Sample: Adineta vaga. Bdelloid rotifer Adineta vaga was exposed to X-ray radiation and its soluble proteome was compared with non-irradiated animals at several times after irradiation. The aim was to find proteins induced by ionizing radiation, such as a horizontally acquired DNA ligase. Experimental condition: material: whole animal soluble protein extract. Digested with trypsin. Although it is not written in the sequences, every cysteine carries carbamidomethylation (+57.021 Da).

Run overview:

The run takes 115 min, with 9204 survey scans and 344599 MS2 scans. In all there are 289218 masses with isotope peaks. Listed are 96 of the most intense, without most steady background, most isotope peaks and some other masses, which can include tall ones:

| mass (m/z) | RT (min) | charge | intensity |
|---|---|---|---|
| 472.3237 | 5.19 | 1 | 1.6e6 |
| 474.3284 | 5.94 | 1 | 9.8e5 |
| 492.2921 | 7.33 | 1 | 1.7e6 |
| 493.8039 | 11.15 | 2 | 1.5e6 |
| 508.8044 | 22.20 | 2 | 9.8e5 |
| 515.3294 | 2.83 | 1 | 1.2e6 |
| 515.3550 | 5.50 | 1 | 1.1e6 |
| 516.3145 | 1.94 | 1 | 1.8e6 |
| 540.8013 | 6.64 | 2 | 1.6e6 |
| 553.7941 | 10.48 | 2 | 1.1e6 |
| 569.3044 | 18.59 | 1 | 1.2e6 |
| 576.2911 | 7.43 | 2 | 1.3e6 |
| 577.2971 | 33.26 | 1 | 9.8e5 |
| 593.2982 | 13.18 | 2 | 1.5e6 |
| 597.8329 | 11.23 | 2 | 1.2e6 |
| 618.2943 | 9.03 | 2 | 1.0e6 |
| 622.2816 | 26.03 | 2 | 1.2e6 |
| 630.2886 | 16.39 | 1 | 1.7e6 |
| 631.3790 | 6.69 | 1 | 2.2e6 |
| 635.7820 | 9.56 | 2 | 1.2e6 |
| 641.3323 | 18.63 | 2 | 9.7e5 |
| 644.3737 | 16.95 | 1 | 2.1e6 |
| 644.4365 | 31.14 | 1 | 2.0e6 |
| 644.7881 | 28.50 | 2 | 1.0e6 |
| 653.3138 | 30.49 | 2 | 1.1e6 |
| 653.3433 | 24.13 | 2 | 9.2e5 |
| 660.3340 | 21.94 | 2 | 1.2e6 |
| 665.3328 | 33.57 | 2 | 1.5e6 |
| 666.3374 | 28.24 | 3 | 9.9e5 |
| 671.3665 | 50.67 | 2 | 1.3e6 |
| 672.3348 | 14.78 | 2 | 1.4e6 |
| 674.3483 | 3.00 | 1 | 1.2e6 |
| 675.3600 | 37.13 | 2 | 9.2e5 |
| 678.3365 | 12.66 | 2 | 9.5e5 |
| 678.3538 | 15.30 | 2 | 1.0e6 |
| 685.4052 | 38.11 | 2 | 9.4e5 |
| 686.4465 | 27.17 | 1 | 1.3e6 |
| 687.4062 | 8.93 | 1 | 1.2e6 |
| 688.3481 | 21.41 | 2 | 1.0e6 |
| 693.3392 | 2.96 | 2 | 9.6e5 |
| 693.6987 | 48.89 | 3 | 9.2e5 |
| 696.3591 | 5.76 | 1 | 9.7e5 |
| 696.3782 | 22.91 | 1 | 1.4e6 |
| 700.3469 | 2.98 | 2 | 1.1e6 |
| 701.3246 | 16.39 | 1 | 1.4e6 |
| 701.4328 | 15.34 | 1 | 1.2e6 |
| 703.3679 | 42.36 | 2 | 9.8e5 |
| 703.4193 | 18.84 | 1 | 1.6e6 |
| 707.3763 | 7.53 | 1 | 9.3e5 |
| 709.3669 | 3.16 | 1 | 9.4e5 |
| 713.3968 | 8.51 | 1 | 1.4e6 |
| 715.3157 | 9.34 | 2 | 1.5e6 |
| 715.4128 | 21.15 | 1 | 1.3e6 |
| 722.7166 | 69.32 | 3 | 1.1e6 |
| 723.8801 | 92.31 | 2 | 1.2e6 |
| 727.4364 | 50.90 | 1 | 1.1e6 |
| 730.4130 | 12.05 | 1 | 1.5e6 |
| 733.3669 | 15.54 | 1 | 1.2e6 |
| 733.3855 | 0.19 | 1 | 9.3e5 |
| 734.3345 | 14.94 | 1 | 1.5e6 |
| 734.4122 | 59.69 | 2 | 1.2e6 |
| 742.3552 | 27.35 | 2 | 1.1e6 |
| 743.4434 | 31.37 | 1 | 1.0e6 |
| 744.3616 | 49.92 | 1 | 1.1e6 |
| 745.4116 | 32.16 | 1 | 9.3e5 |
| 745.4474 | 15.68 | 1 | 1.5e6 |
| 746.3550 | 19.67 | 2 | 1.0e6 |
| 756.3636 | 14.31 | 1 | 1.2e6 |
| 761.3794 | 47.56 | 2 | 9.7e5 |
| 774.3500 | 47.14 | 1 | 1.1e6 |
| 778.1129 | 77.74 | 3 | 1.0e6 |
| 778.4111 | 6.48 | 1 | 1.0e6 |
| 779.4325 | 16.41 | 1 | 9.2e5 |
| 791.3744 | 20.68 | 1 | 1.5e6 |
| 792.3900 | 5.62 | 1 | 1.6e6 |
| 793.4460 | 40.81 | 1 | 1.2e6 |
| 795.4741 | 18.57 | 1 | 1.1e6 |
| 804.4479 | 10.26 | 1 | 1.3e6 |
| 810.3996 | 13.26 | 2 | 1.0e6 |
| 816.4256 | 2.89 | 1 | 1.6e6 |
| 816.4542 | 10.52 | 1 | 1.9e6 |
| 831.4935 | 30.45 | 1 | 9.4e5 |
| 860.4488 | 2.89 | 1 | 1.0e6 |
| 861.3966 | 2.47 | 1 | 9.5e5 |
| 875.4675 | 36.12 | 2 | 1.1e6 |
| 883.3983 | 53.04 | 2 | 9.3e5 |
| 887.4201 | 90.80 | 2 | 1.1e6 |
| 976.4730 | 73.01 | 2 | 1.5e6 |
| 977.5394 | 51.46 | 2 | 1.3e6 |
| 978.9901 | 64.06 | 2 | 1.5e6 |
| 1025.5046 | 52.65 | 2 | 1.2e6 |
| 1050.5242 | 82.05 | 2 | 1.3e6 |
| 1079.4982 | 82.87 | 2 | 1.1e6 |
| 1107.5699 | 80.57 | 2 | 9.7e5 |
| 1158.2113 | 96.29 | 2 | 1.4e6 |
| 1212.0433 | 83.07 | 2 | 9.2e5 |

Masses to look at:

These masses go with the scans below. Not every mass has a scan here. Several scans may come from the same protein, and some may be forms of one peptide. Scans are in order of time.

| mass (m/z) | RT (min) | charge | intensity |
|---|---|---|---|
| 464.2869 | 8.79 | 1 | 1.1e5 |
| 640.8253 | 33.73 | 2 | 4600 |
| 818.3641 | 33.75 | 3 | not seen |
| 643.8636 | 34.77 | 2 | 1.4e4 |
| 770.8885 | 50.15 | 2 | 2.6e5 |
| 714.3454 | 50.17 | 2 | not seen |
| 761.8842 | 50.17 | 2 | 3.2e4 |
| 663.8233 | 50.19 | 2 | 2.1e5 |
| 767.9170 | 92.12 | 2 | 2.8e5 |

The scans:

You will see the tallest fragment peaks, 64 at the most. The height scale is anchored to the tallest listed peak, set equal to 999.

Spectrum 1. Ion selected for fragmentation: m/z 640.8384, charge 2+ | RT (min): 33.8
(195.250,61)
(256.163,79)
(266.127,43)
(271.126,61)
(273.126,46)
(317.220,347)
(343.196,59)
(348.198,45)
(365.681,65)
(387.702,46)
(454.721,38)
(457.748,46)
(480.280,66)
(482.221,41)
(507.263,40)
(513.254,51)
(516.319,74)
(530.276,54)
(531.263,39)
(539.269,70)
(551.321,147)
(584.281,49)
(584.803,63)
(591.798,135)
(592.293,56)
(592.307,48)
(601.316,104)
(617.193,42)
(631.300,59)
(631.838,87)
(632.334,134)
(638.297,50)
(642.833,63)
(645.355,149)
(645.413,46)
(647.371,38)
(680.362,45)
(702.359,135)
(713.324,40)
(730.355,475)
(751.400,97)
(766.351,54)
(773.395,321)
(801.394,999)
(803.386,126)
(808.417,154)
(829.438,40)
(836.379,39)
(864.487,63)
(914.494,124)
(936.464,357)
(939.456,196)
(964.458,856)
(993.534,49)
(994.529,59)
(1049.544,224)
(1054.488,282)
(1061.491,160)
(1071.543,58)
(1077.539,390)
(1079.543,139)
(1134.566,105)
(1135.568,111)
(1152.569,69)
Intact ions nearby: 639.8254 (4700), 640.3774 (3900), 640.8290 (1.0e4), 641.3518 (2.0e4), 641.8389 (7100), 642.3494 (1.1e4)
Ion assignments: y3 (317.220), y4 (480.280), y5 (551.321), y6 (680.362), y7 (751.400), y8 (864.487), y9 (993.534), b4 (530.276), b5 (601.316), b6 (730.355), b6^2+ (365.681), b7 (801.394), b8 (964.458), b9 (1077.539), b9^2+ (539.269), b10 (1134.566), b2-NH3 (271.126), b4-NH3 (513.254), b5-NH3 (584.281), b6-NH3 (713.324), a6 (702.359), a7 (773.395), a8 (936.464), a9 (1049.544), p-H2O^2+ (631.838), p-NH3^2+ (632.334), y9 isotope (994.529), b10 isotope (1135.568)
Likeliest peptide: MREIAEAYLGK
Estimated confidence: confident
Next best: none in contention
Source protein: Uncharacterized protein (EDS130_LOCUS7550, A0A816DKD6, Adineta ricciae)

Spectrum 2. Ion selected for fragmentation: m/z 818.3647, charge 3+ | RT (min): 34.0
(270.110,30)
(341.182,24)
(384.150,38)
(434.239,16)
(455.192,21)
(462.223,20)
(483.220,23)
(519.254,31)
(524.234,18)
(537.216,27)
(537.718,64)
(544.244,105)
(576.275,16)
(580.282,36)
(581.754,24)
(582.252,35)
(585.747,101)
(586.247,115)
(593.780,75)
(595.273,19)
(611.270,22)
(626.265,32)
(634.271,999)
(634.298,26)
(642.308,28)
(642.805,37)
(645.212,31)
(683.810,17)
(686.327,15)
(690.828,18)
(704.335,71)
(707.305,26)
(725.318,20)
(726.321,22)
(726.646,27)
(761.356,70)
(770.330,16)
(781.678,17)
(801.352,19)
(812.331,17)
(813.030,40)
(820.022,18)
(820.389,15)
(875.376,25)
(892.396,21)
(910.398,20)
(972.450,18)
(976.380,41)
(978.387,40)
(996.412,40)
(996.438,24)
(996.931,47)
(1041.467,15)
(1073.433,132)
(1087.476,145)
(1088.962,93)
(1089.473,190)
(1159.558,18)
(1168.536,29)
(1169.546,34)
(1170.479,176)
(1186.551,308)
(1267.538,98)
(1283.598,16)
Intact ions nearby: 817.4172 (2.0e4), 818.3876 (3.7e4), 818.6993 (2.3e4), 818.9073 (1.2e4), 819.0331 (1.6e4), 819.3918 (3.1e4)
Ion assignments: y6 (645.212), y9 (976.380), y10 (1073.433), y10^2+ (537.216), y11 (1170.479), y11^2+ (585.747), y12 (1267.538), y12^2+ (634.271), y13^2+ (683.810), y22^2+ (996.438), y23^3+ (707.305), y24^2+ (1088.962), b5 (519.254), b6 (576.275), b12 (972.450), b13 (1087.476), b14 (1186.551), b15 (1283.598), b14-H2O (1168.536), internal-PGGAGD (455.192), y11^2+ isotope (586.247), b14-H2O isotope (1169.546)
Likeliest peptide: LYGQGGGPGGAGDVPPPPPHGHDDDS
Estimated confidence: fairly confident
Next best: none in contention
Source protein: a variant or close relative of Uncharacterized protein (EDS130_LOCUS7550, A0A816DKD6, Adineta ricciae)

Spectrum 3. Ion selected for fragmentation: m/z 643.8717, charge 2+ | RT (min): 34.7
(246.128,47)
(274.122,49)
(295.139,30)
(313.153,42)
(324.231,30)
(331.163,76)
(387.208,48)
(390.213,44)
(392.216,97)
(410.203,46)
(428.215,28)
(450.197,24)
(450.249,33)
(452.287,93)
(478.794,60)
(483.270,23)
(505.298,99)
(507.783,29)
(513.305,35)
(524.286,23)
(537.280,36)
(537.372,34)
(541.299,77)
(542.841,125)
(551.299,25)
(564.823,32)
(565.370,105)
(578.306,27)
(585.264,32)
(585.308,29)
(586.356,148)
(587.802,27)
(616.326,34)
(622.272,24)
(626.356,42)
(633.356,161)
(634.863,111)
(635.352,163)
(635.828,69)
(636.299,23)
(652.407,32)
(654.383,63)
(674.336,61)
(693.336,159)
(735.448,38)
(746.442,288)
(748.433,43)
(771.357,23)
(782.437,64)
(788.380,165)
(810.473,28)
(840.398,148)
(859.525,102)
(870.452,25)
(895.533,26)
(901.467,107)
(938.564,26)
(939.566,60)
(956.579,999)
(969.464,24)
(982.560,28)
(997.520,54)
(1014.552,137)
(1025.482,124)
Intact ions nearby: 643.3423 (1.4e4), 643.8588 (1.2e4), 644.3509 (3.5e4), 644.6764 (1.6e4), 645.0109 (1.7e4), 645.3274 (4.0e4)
Ion assignments: y4 (392.216), y5 (505.298), y6 (633.356), y7 (746.442), y8 (859.525), y9 (956.579), y9^2+ (478.794), y10^2+ (542.841), y11^2+ (586.356), b3 (331.163), b4 (428.215), b5 (541.299), b6 (654.383), b7 (782.437), b8 (895.533), b9 (982.560), y6-NH3 (616.326), y9-H2O (938.564), b3-H2O (313.153), b4-H2O (410.203), b9-NH3^2+ (483.270), a5 (513.305), p-H2O^2+ (634.863), p-NH3^2+ (635.352), internal-PII (324.231), internal-PIIQ (452.287), internal-PIIQI (565.370), internal-PIIQIS (652.407)
Likeliest peptide: N[+0.9840]SKPIIQISTGK
Estimated confidence: confident
Next best: none in contention
Source protein: a variant or close relative of Uncharacterized protein (EDS130_LOCUS7550, A0A816DKD6, Adineta ricciae)

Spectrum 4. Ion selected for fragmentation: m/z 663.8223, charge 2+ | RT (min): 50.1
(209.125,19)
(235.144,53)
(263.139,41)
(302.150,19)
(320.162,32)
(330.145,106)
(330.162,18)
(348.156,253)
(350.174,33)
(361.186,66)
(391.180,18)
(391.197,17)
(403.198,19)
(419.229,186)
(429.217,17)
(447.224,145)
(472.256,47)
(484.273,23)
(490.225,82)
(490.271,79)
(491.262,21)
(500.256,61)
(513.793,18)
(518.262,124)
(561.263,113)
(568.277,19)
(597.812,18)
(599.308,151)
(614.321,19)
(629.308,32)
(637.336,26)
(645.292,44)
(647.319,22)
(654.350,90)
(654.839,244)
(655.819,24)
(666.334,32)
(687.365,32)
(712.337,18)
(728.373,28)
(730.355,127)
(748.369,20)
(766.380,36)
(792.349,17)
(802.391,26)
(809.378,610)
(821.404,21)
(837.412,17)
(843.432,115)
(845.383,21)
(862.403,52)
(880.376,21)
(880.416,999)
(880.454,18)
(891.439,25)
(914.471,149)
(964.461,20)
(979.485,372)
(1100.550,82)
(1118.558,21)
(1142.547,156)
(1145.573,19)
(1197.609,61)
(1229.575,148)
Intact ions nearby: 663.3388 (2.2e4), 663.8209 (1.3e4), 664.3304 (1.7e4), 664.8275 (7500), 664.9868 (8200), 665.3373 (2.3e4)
Ion assignments: y3 (361.186), y4 (490.225), y5 (561.263), y7 (809.378), y8 (880.416), y9 (979.485), y10 (1142.547), y11 (1229.575), b3 (348.156), b4 (447.224), b5 (518.262), b7 (766.380), b8 (837.412), y7-NH3 (792.349), y8-H2O (862.403), b3-H2O (330.145), b4-H2O (429.217), b5-H2O (500.256), b6-H2O (647.319), b7-H2O (748.369), a3 (320.162), a4 (419.229), internal-YV-CO (235.144), internal-YV (263.139), internal-SYV (350.174), internal-AFTA (391.197)
Likeliest peptide: PSYVAFTAEGER
Estimated confidence: confident
Next best: none in contention
Source protein: Uncharacterized protein (EDS130_LOCUS7550, A0A816DKD6, Adineta ricciae)

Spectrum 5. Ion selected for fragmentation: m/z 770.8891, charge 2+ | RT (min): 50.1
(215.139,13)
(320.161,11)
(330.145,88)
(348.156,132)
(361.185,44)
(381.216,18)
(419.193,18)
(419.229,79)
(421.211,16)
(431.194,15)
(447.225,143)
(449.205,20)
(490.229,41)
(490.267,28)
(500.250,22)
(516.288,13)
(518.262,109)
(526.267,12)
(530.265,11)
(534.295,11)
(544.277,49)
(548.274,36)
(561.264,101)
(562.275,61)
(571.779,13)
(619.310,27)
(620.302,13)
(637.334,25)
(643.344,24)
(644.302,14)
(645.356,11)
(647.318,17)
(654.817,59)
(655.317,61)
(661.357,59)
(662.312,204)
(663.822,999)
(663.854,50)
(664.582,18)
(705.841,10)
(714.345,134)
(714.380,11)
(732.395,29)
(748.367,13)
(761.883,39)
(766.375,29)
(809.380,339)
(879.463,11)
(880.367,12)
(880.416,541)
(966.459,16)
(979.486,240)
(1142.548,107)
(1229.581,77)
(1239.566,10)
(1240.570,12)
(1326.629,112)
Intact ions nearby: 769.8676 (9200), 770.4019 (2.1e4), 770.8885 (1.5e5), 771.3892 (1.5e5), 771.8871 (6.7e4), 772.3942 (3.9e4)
Relative to scan 4, this peptide measures about 214.13 Da heavier. The peaks in common include that scan's y3, y4, y5, y7, y8, y9, y10 and y11. Shifted by that mass: scan 4's b4 to 661.357 (b6 here), b5 to 732.395 (b7 here).
Ion assignments: y3 (361.185), y4 (490.229), y5 (561.264), y6 (662.312), y7 (809.380), y8 (880.416), y9 (979.486), y10 (1142.548), y10^2+ (571.779), y11 (1229.581), y12 (1326.629), y12^2+ (663.822), y13^2+ (714.345), b2 (215.139), b6 (661.357), b7 (732.395), b8 (879.463), y6-H2O (644.302), y12-H2O^2+ (654.817), b4-H2O (381.216), b5-H2O (544.277), b6-H2O (643.344), b7-H2O (714.380), p-H2O^2+ (761.883), internal-AFT (320.161), internal-PSY-H2O (330.145), internal-PSY (348.156), internal-VAFT (419.229), internal-SYVA (421.211), internal-PSYV (447.225), internal-TPSY (449.205), internal-PSYVA (518.262), y12-H2O^2+ isotope (655.317)
Likeliest peptide: ITPSYVAFTAEGER
Estimated confidence: confident
Next best: none in contention
Source protein: Uncharacterized protein (EDS130_LOCUS7550, A0A816DKD6, Adineta ricciae)

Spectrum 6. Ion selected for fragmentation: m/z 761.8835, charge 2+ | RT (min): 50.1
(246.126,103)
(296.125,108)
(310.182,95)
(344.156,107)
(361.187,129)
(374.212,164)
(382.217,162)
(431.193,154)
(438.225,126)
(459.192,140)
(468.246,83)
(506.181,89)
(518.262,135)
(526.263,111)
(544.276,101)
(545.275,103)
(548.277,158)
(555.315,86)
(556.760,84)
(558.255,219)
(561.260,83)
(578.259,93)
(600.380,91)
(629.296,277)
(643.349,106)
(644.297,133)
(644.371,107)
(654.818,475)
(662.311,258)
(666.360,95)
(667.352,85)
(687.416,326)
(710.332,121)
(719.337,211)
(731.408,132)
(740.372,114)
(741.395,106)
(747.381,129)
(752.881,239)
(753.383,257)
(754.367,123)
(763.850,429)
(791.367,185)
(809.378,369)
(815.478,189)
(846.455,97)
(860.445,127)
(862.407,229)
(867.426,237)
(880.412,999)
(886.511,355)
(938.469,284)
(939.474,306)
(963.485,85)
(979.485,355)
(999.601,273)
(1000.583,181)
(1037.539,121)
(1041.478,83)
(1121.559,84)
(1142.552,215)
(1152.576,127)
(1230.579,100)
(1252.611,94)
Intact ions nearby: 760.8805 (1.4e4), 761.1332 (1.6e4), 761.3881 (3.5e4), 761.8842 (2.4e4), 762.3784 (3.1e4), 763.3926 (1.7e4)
Compared with scan 5, this peptide measures about 18.01 Da lighter. The peaks in common include that scan's y3, y5, y6, y7, y8, y9 and y10. Shifted by that mass, divided by the ion's charge: that scan's b6 to 643.349, y12^2+ to 654.818.
Ion assignments: y3 (361.187), y5 (561.260), y6 (662.311), y7 (809.378), y8 (880.412), y9 (979.485), y10 (1142.552), y12^2+ (654.818), b5 (544.276), b6 (643.349), y3-NH3 (344.156), y6-H2O (644.297), y7-H2O (791.367), y8-H2O (862.407), b5-H2O (526.263), p-H2O^2+ (752.881), internal-TPS[-18.0106]Y (431.193), p-H2O^2+ isotope (753.383)
Likeliest peptide: ITPS[-18.0106]YVAFTAEGER
Estimated confidence: fairly confident
Next best: none in contention
Source protein: Uncharacterized protein (EDS130_LOCUS7550, A0A816DKD6, Adineta ricciae)

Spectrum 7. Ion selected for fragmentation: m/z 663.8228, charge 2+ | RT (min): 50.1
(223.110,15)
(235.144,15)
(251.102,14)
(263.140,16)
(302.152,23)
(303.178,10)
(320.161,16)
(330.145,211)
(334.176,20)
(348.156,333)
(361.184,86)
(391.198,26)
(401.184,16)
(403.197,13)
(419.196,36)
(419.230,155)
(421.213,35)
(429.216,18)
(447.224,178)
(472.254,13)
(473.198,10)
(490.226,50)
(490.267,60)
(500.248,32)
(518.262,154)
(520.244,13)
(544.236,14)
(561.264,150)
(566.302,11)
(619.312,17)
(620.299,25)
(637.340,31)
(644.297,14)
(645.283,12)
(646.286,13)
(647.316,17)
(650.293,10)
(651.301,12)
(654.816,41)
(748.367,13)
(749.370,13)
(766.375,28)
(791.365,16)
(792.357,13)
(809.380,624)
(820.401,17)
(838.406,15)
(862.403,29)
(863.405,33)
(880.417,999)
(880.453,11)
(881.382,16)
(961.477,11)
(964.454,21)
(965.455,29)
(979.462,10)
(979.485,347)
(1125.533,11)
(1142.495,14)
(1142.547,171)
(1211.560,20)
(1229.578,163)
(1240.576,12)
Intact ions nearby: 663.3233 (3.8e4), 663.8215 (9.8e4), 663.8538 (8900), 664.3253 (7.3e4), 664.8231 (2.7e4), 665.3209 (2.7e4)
Same precursor as scan 4 and at about the same time. Recurring here: that scan's y3, y4, y5, y7, y8, y9, y10 and y11.
Ion assignments: y3 (361.184), y4 (490.226), y5 (561.264), y7 (809.380), y8 (880.417), y9 (979.485), y10 (1142.547), y11 (1229.578), b3 (348.156), b4 (447.224), b5 (518.262), b7 (766.375), y4-NH3 (473.198), y5-NH3 (544.236), y6-H2O (644.297), y6-NH3 (645.283), y7-H2O (791.365), y7-NH3 (792.357), y8-H2O (862.403), y9-H2O (961.477), y11-H2O (1211.560), b3-H2O (330.145), b4-H2O (429.216), b5-H2O (500.248), b6-H2O (647.316), b7-H2O (748.367), a3 (320.161), a4 (419.230), a5 (490.267), p-H2O^2+ (654.816), internal-SY-CO (223.110), internal-YV-CO (235.144), internal-SY (251.102), internal-YV (263.140), internal-YVA (334.176), internal-AFTA (391.198)
Likeliest peptide: PSYVAFTAEGER
Estimated confidence: confident
Next best: none in contention
Source protein: Uncharacterized protein (EDS130_LOCUS7550, A0A816DKD6, Adineta ricciae)

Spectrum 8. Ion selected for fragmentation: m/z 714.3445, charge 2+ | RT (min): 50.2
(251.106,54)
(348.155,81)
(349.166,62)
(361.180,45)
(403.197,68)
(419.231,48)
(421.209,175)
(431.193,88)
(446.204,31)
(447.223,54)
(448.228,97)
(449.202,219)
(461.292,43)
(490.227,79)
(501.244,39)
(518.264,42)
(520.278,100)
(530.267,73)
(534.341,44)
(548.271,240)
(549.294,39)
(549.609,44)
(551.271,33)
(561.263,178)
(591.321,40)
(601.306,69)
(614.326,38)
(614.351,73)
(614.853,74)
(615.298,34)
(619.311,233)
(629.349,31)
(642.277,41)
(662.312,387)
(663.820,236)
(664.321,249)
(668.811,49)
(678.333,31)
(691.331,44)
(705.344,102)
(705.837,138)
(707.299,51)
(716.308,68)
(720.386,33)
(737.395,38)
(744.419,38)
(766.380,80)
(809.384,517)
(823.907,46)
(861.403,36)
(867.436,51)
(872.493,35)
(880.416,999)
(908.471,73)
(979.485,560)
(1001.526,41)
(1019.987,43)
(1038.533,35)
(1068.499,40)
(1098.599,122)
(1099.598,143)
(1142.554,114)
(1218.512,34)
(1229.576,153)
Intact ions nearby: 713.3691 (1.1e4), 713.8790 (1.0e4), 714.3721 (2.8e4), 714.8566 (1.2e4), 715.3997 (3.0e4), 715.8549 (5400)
Against scan 7, this peptide measures about 101.04 Da heavier. The peaks in common include that scan's y3, y4, y5, y7, y8, y9, y10 and y11. Moved by the same mass: scan 7's b3 to 449.202 (b4 here), b4 to 548.271 (b5 here), b5 to 619.311 (b6 here), b7 to 867.436 (b8 here).
Ion assignments: y3 (361.180), y4 (490.227), y5 (561.263), y6 (662.312), y7 (809.384), y8 (880.416), y9 (979.485), y10 (1142.554), y11 (1229.576), y11^2+ (615.298), y12^2+ (663.820), b4 (449.202), b5 (548.271), b6 (619.311), b7 (766.380), b8 (867.436), b4-H2O (431.193), b5-H2O (530.267), b6-H2O (601.306), a4 (421.209), a5 (520.278), p-H2O^2+ (705.344), p-NH3^2+ (705.837), internal-PSY (348.155), internal-VAFT (419.231), internal-PSYV (447.223), internal-PSYVA (518.264), y12^2+ isotope (664.321)
Likeliest peptide: TPSYVAFTAEGER
Estimated confidence: confident
Next best: none in contention
Source protein: Uncharacterized protein (EDS130_LOCUS7550, A0A816DKD6, Adineta ricciae)

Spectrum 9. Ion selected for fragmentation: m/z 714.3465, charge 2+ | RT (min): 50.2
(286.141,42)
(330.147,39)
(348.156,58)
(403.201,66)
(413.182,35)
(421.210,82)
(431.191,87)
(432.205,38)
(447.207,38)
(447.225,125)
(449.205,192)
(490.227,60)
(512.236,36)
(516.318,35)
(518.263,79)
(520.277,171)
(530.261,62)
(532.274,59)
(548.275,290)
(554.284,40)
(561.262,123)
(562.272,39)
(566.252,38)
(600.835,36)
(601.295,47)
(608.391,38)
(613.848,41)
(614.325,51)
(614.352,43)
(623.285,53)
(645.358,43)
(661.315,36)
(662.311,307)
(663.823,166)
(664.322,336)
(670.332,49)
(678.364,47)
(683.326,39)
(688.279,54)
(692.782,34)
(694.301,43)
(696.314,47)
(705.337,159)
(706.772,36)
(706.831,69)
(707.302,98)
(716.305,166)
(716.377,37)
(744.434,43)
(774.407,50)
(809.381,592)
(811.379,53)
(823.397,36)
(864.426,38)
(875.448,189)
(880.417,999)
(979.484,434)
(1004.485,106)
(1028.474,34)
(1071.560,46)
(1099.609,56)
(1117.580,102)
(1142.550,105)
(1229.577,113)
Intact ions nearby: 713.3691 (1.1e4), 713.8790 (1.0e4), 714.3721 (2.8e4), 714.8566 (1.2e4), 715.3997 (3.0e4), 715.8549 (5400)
Same precursor as scan 8 and at about the same time. Shared peaks include that scan's y5, y6, y7, y8, y9, y10, y11 and y12^2+.
Ion assignments: y4 (490.227), y5 (561.262), y6 (662.311), y7 (809.381), y8 (880.417), y9 (979.484), y10 (1142.550), y11 (1229.577), y12^2+ (663.823), b3 (286.141), b4 (449.205), b5 (548.275), y8-NH3^2+ (432.205), b4-H2O (431.191), b5-H2O (530.261), b6-H2O (601.295), a4 (421.210), a5 (520.277), p-H2O^2+ (705.337), internal-PSY-H2O (330.147), internal-PSY (348.156), internal-PSYV (447.225), internal-PSYVA (518.263)
Likeliest peptide: TPSYVAFTAEGER
Estimated confidence: confident
Next best: none in contention
Source protein: Uncharacterized protein (EDS130_LOCUS7550, A0A816DKD6, Adineta ricciae)

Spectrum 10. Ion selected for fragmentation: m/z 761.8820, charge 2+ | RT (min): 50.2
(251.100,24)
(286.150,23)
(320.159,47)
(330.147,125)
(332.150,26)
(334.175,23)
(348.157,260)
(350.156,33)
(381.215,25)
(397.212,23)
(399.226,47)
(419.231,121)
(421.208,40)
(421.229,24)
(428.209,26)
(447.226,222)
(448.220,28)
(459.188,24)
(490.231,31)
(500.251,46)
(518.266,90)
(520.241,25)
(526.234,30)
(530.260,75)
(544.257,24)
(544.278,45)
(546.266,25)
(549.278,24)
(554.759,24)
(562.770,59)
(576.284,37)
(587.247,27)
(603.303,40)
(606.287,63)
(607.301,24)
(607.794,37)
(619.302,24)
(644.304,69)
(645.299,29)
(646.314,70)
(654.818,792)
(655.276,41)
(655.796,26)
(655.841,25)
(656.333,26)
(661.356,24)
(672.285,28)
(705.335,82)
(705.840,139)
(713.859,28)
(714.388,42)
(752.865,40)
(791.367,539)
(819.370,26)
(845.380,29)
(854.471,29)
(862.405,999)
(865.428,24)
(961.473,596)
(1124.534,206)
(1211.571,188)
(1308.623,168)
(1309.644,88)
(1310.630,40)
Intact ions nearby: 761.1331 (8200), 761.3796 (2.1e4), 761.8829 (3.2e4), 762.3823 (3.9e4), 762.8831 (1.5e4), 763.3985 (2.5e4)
Compared with scan 5, the neutral mass is about 18.01 Da lighter. Shared peaks include that scan's b6 and y4. Shifted by that mass: scan 5's y6 to 644.304, y7 to 791.367, y8 to 862.405, y9 to 961.473, y10 to 1124.534.
Ion assignments: y4 (490.231), y6 (644.304), y7 (791.367), y8 (862.405), y9 (961.473), y10 (1124.534), y10^2+ (562.770), y11 (1211.571), y11^2+ (606.287), y12 (1308.623), y12^2+ (654.818), y13^2+ (705.335), b4 (399.226), b6 (661.356), y2-H2O (286.150), y8-NH3 (845.380), b4-H2O (381.215), b5-H2O (544.278), b7-H2O (714.388), p-H2O^2+ (752.865), internal-PSY-H2O (330.147), internal-YVA (334.175), internal-PSY (348.157), internal-SYVA (421.208), internal-PSYV (447.226), y13^2+ isotope (705.840)
Likeliest peptide: ITPSYVAFT[-18.0106]AEGER
Estimated confidence: tentative
Next best: ITPSYVAFTAEGE[-18.0106]R (doubtful); ITPSYVAFTAE[-18.0106]GER (doubtful)
Source protein: Uncharacterized protein (EDS130_LOCUS7550, A0A816DKD6, Adineta ricciae)

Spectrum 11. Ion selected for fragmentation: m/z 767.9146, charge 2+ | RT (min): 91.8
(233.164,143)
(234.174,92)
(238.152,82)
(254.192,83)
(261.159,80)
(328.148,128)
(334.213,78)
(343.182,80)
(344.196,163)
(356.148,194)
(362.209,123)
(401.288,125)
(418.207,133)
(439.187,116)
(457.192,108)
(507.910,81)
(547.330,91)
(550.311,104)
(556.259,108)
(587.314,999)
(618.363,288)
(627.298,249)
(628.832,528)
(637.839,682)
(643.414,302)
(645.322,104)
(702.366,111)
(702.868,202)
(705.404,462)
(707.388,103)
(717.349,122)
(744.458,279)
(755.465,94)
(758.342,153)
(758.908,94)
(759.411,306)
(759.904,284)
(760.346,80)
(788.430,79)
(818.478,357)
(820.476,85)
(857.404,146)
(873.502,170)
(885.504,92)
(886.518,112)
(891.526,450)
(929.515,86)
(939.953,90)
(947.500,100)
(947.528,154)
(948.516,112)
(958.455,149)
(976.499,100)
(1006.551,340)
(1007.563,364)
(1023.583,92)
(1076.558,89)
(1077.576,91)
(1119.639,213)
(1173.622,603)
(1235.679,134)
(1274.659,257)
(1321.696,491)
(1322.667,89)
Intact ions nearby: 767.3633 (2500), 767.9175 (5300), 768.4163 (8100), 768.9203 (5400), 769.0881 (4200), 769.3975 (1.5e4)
Ion assignments: y5 (547.330), y6 (618.363), y7 (705.404), y8 (818.478), y9 (947.528), y10 (1076.558), y11 (1173.622), y11^2+ (587.314), y12 (1274.659), y12^2+ (637.839), b2 (261.159), b3 (362.209), b6 (717.349), y9-H2O (929.515), y12-H2O^2+ (628.832), y13-H2O^2+ (702.366), y13-NH3^2+ (702.868), b3-H2O (344.196), a2 (233.164), a3 (334.213), p-H2O^2+ (758.908), p-NH3^2+ (759.411), internal-PEE (356.148), internal-TPEE (457.192), internal-PEEISA (627.298)
Likeliest peptide: LFTPEEISAMVLGK
Estimated confidence: tentative
Next best: IFTPEEISAMVLGK (tentative)
Source protein: Uncharacterized protein (EDS130_LOCUS7550, A0A816DKD6, Adineta ricciae)
Apparently also in the isolation window: TISDLDFTEILLR (2+), giving y3 (401.288), y5 (643.414), y9 (1119.639), y11 (1321.696)

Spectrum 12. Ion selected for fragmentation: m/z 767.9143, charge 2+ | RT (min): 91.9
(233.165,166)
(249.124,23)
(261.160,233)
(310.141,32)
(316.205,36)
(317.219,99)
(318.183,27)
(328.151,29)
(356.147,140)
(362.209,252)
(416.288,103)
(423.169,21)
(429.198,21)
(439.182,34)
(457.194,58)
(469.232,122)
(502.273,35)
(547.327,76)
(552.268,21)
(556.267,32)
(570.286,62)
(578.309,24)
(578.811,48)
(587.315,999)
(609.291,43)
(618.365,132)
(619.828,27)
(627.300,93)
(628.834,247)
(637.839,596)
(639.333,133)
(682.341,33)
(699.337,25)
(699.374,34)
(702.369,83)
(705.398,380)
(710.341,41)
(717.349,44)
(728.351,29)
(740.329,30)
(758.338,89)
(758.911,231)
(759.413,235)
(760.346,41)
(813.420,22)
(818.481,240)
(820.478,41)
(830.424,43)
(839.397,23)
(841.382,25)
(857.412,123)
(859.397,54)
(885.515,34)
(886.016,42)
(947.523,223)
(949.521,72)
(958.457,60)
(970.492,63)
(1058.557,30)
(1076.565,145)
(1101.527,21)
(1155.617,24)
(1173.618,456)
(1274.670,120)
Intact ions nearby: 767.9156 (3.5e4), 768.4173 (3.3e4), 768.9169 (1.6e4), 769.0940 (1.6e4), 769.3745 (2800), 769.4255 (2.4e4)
Ion assignments: y3 (317.219), y4 (416.288), y5 (547.327), y6 (618.365), y7 (705.398), y8 (818.481), y9 (947.523), y10 (1076.565), y11 (1173.618), y11^2+ (587.315), y12 (1274.670), y12^2+ (637.839), b2 (261.160), b3 (362.209), b6 (717.349), b7 (830.424), y10-H2O (1058.557), y11-H2O (1155.617), y11-H2O^2+ (578.309), y12-H2O^2+ (628.834), y13-H2O^2+ (702.369), b6-H2O (699.337), b9-H2O (970.492), b10-H2O (1101.527), a2 (233.165), p-H2O^2+ (758.911), internal-FT (249.124), internal-TPE-H2O (310.141), internal-TPE (328.151), internal-PEE (356.147), internal-TPEE (457.194), internal-PEEI (469.232), internal-PEEISA (627.300), p-H2O^2+ isotope (759.413)
Likeliest peptide: LFTPEEISAMVLGK
Estimated confidence: tentative
Next best: IFTPEEISAMVLGK (tentative)
Source protein: Uncharacterized protein (EDS130_LOCUS7550, A0A816DKD6, Adineta ricciae)

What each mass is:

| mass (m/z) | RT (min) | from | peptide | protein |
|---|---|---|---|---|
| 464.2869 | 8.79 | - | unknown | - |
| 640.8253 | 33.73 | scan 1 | MREIAEAYLGK | Uncharacterized protein (A0A816DKD6) |
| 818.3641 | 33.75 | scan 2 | LYGQGGGPGGAGDVPPPPPHGHDDDS | a variant or close relative of Uncharacterized protein (A0A816DKD6) |
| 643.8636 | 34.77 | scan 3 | N[+0.9840]SKPIIQISTGK | a variant or close relative of Uncharacterized protein (A0A816DKD6) |
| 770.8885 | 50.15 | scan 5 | ITPSYVAFTAEGER | Uncharacterized protein (A0A816DKD6) |
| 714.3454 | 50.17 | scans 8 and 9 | TPSYVAFTAEGER | Uncharacterized protein (A0A816DKD6) |
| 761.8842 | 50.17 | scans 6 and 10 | ITPS[-18.0106]YVAFTAEGER | Uncharacterized protein (A0A816DKD6) |
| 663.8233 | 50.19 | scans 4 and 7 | PSYVAFTAEGER | Uncharacterized protein (A0A816DKD6) |
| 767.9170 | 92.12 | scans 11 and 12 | LFTPEEISAMVLGK (I or L uncertain) | Uncharacterized protein (A0A816DKD6) |

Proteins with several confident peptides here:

- Scans 1, 2, 3, 4, 5, 6, 7, 8, 9, 10, 11 and 12: 7 peptides of Uncharacterized protein (EDS130_LOCUS7550, A0A816DKD6, Adineta ricciae) or of its close relatives.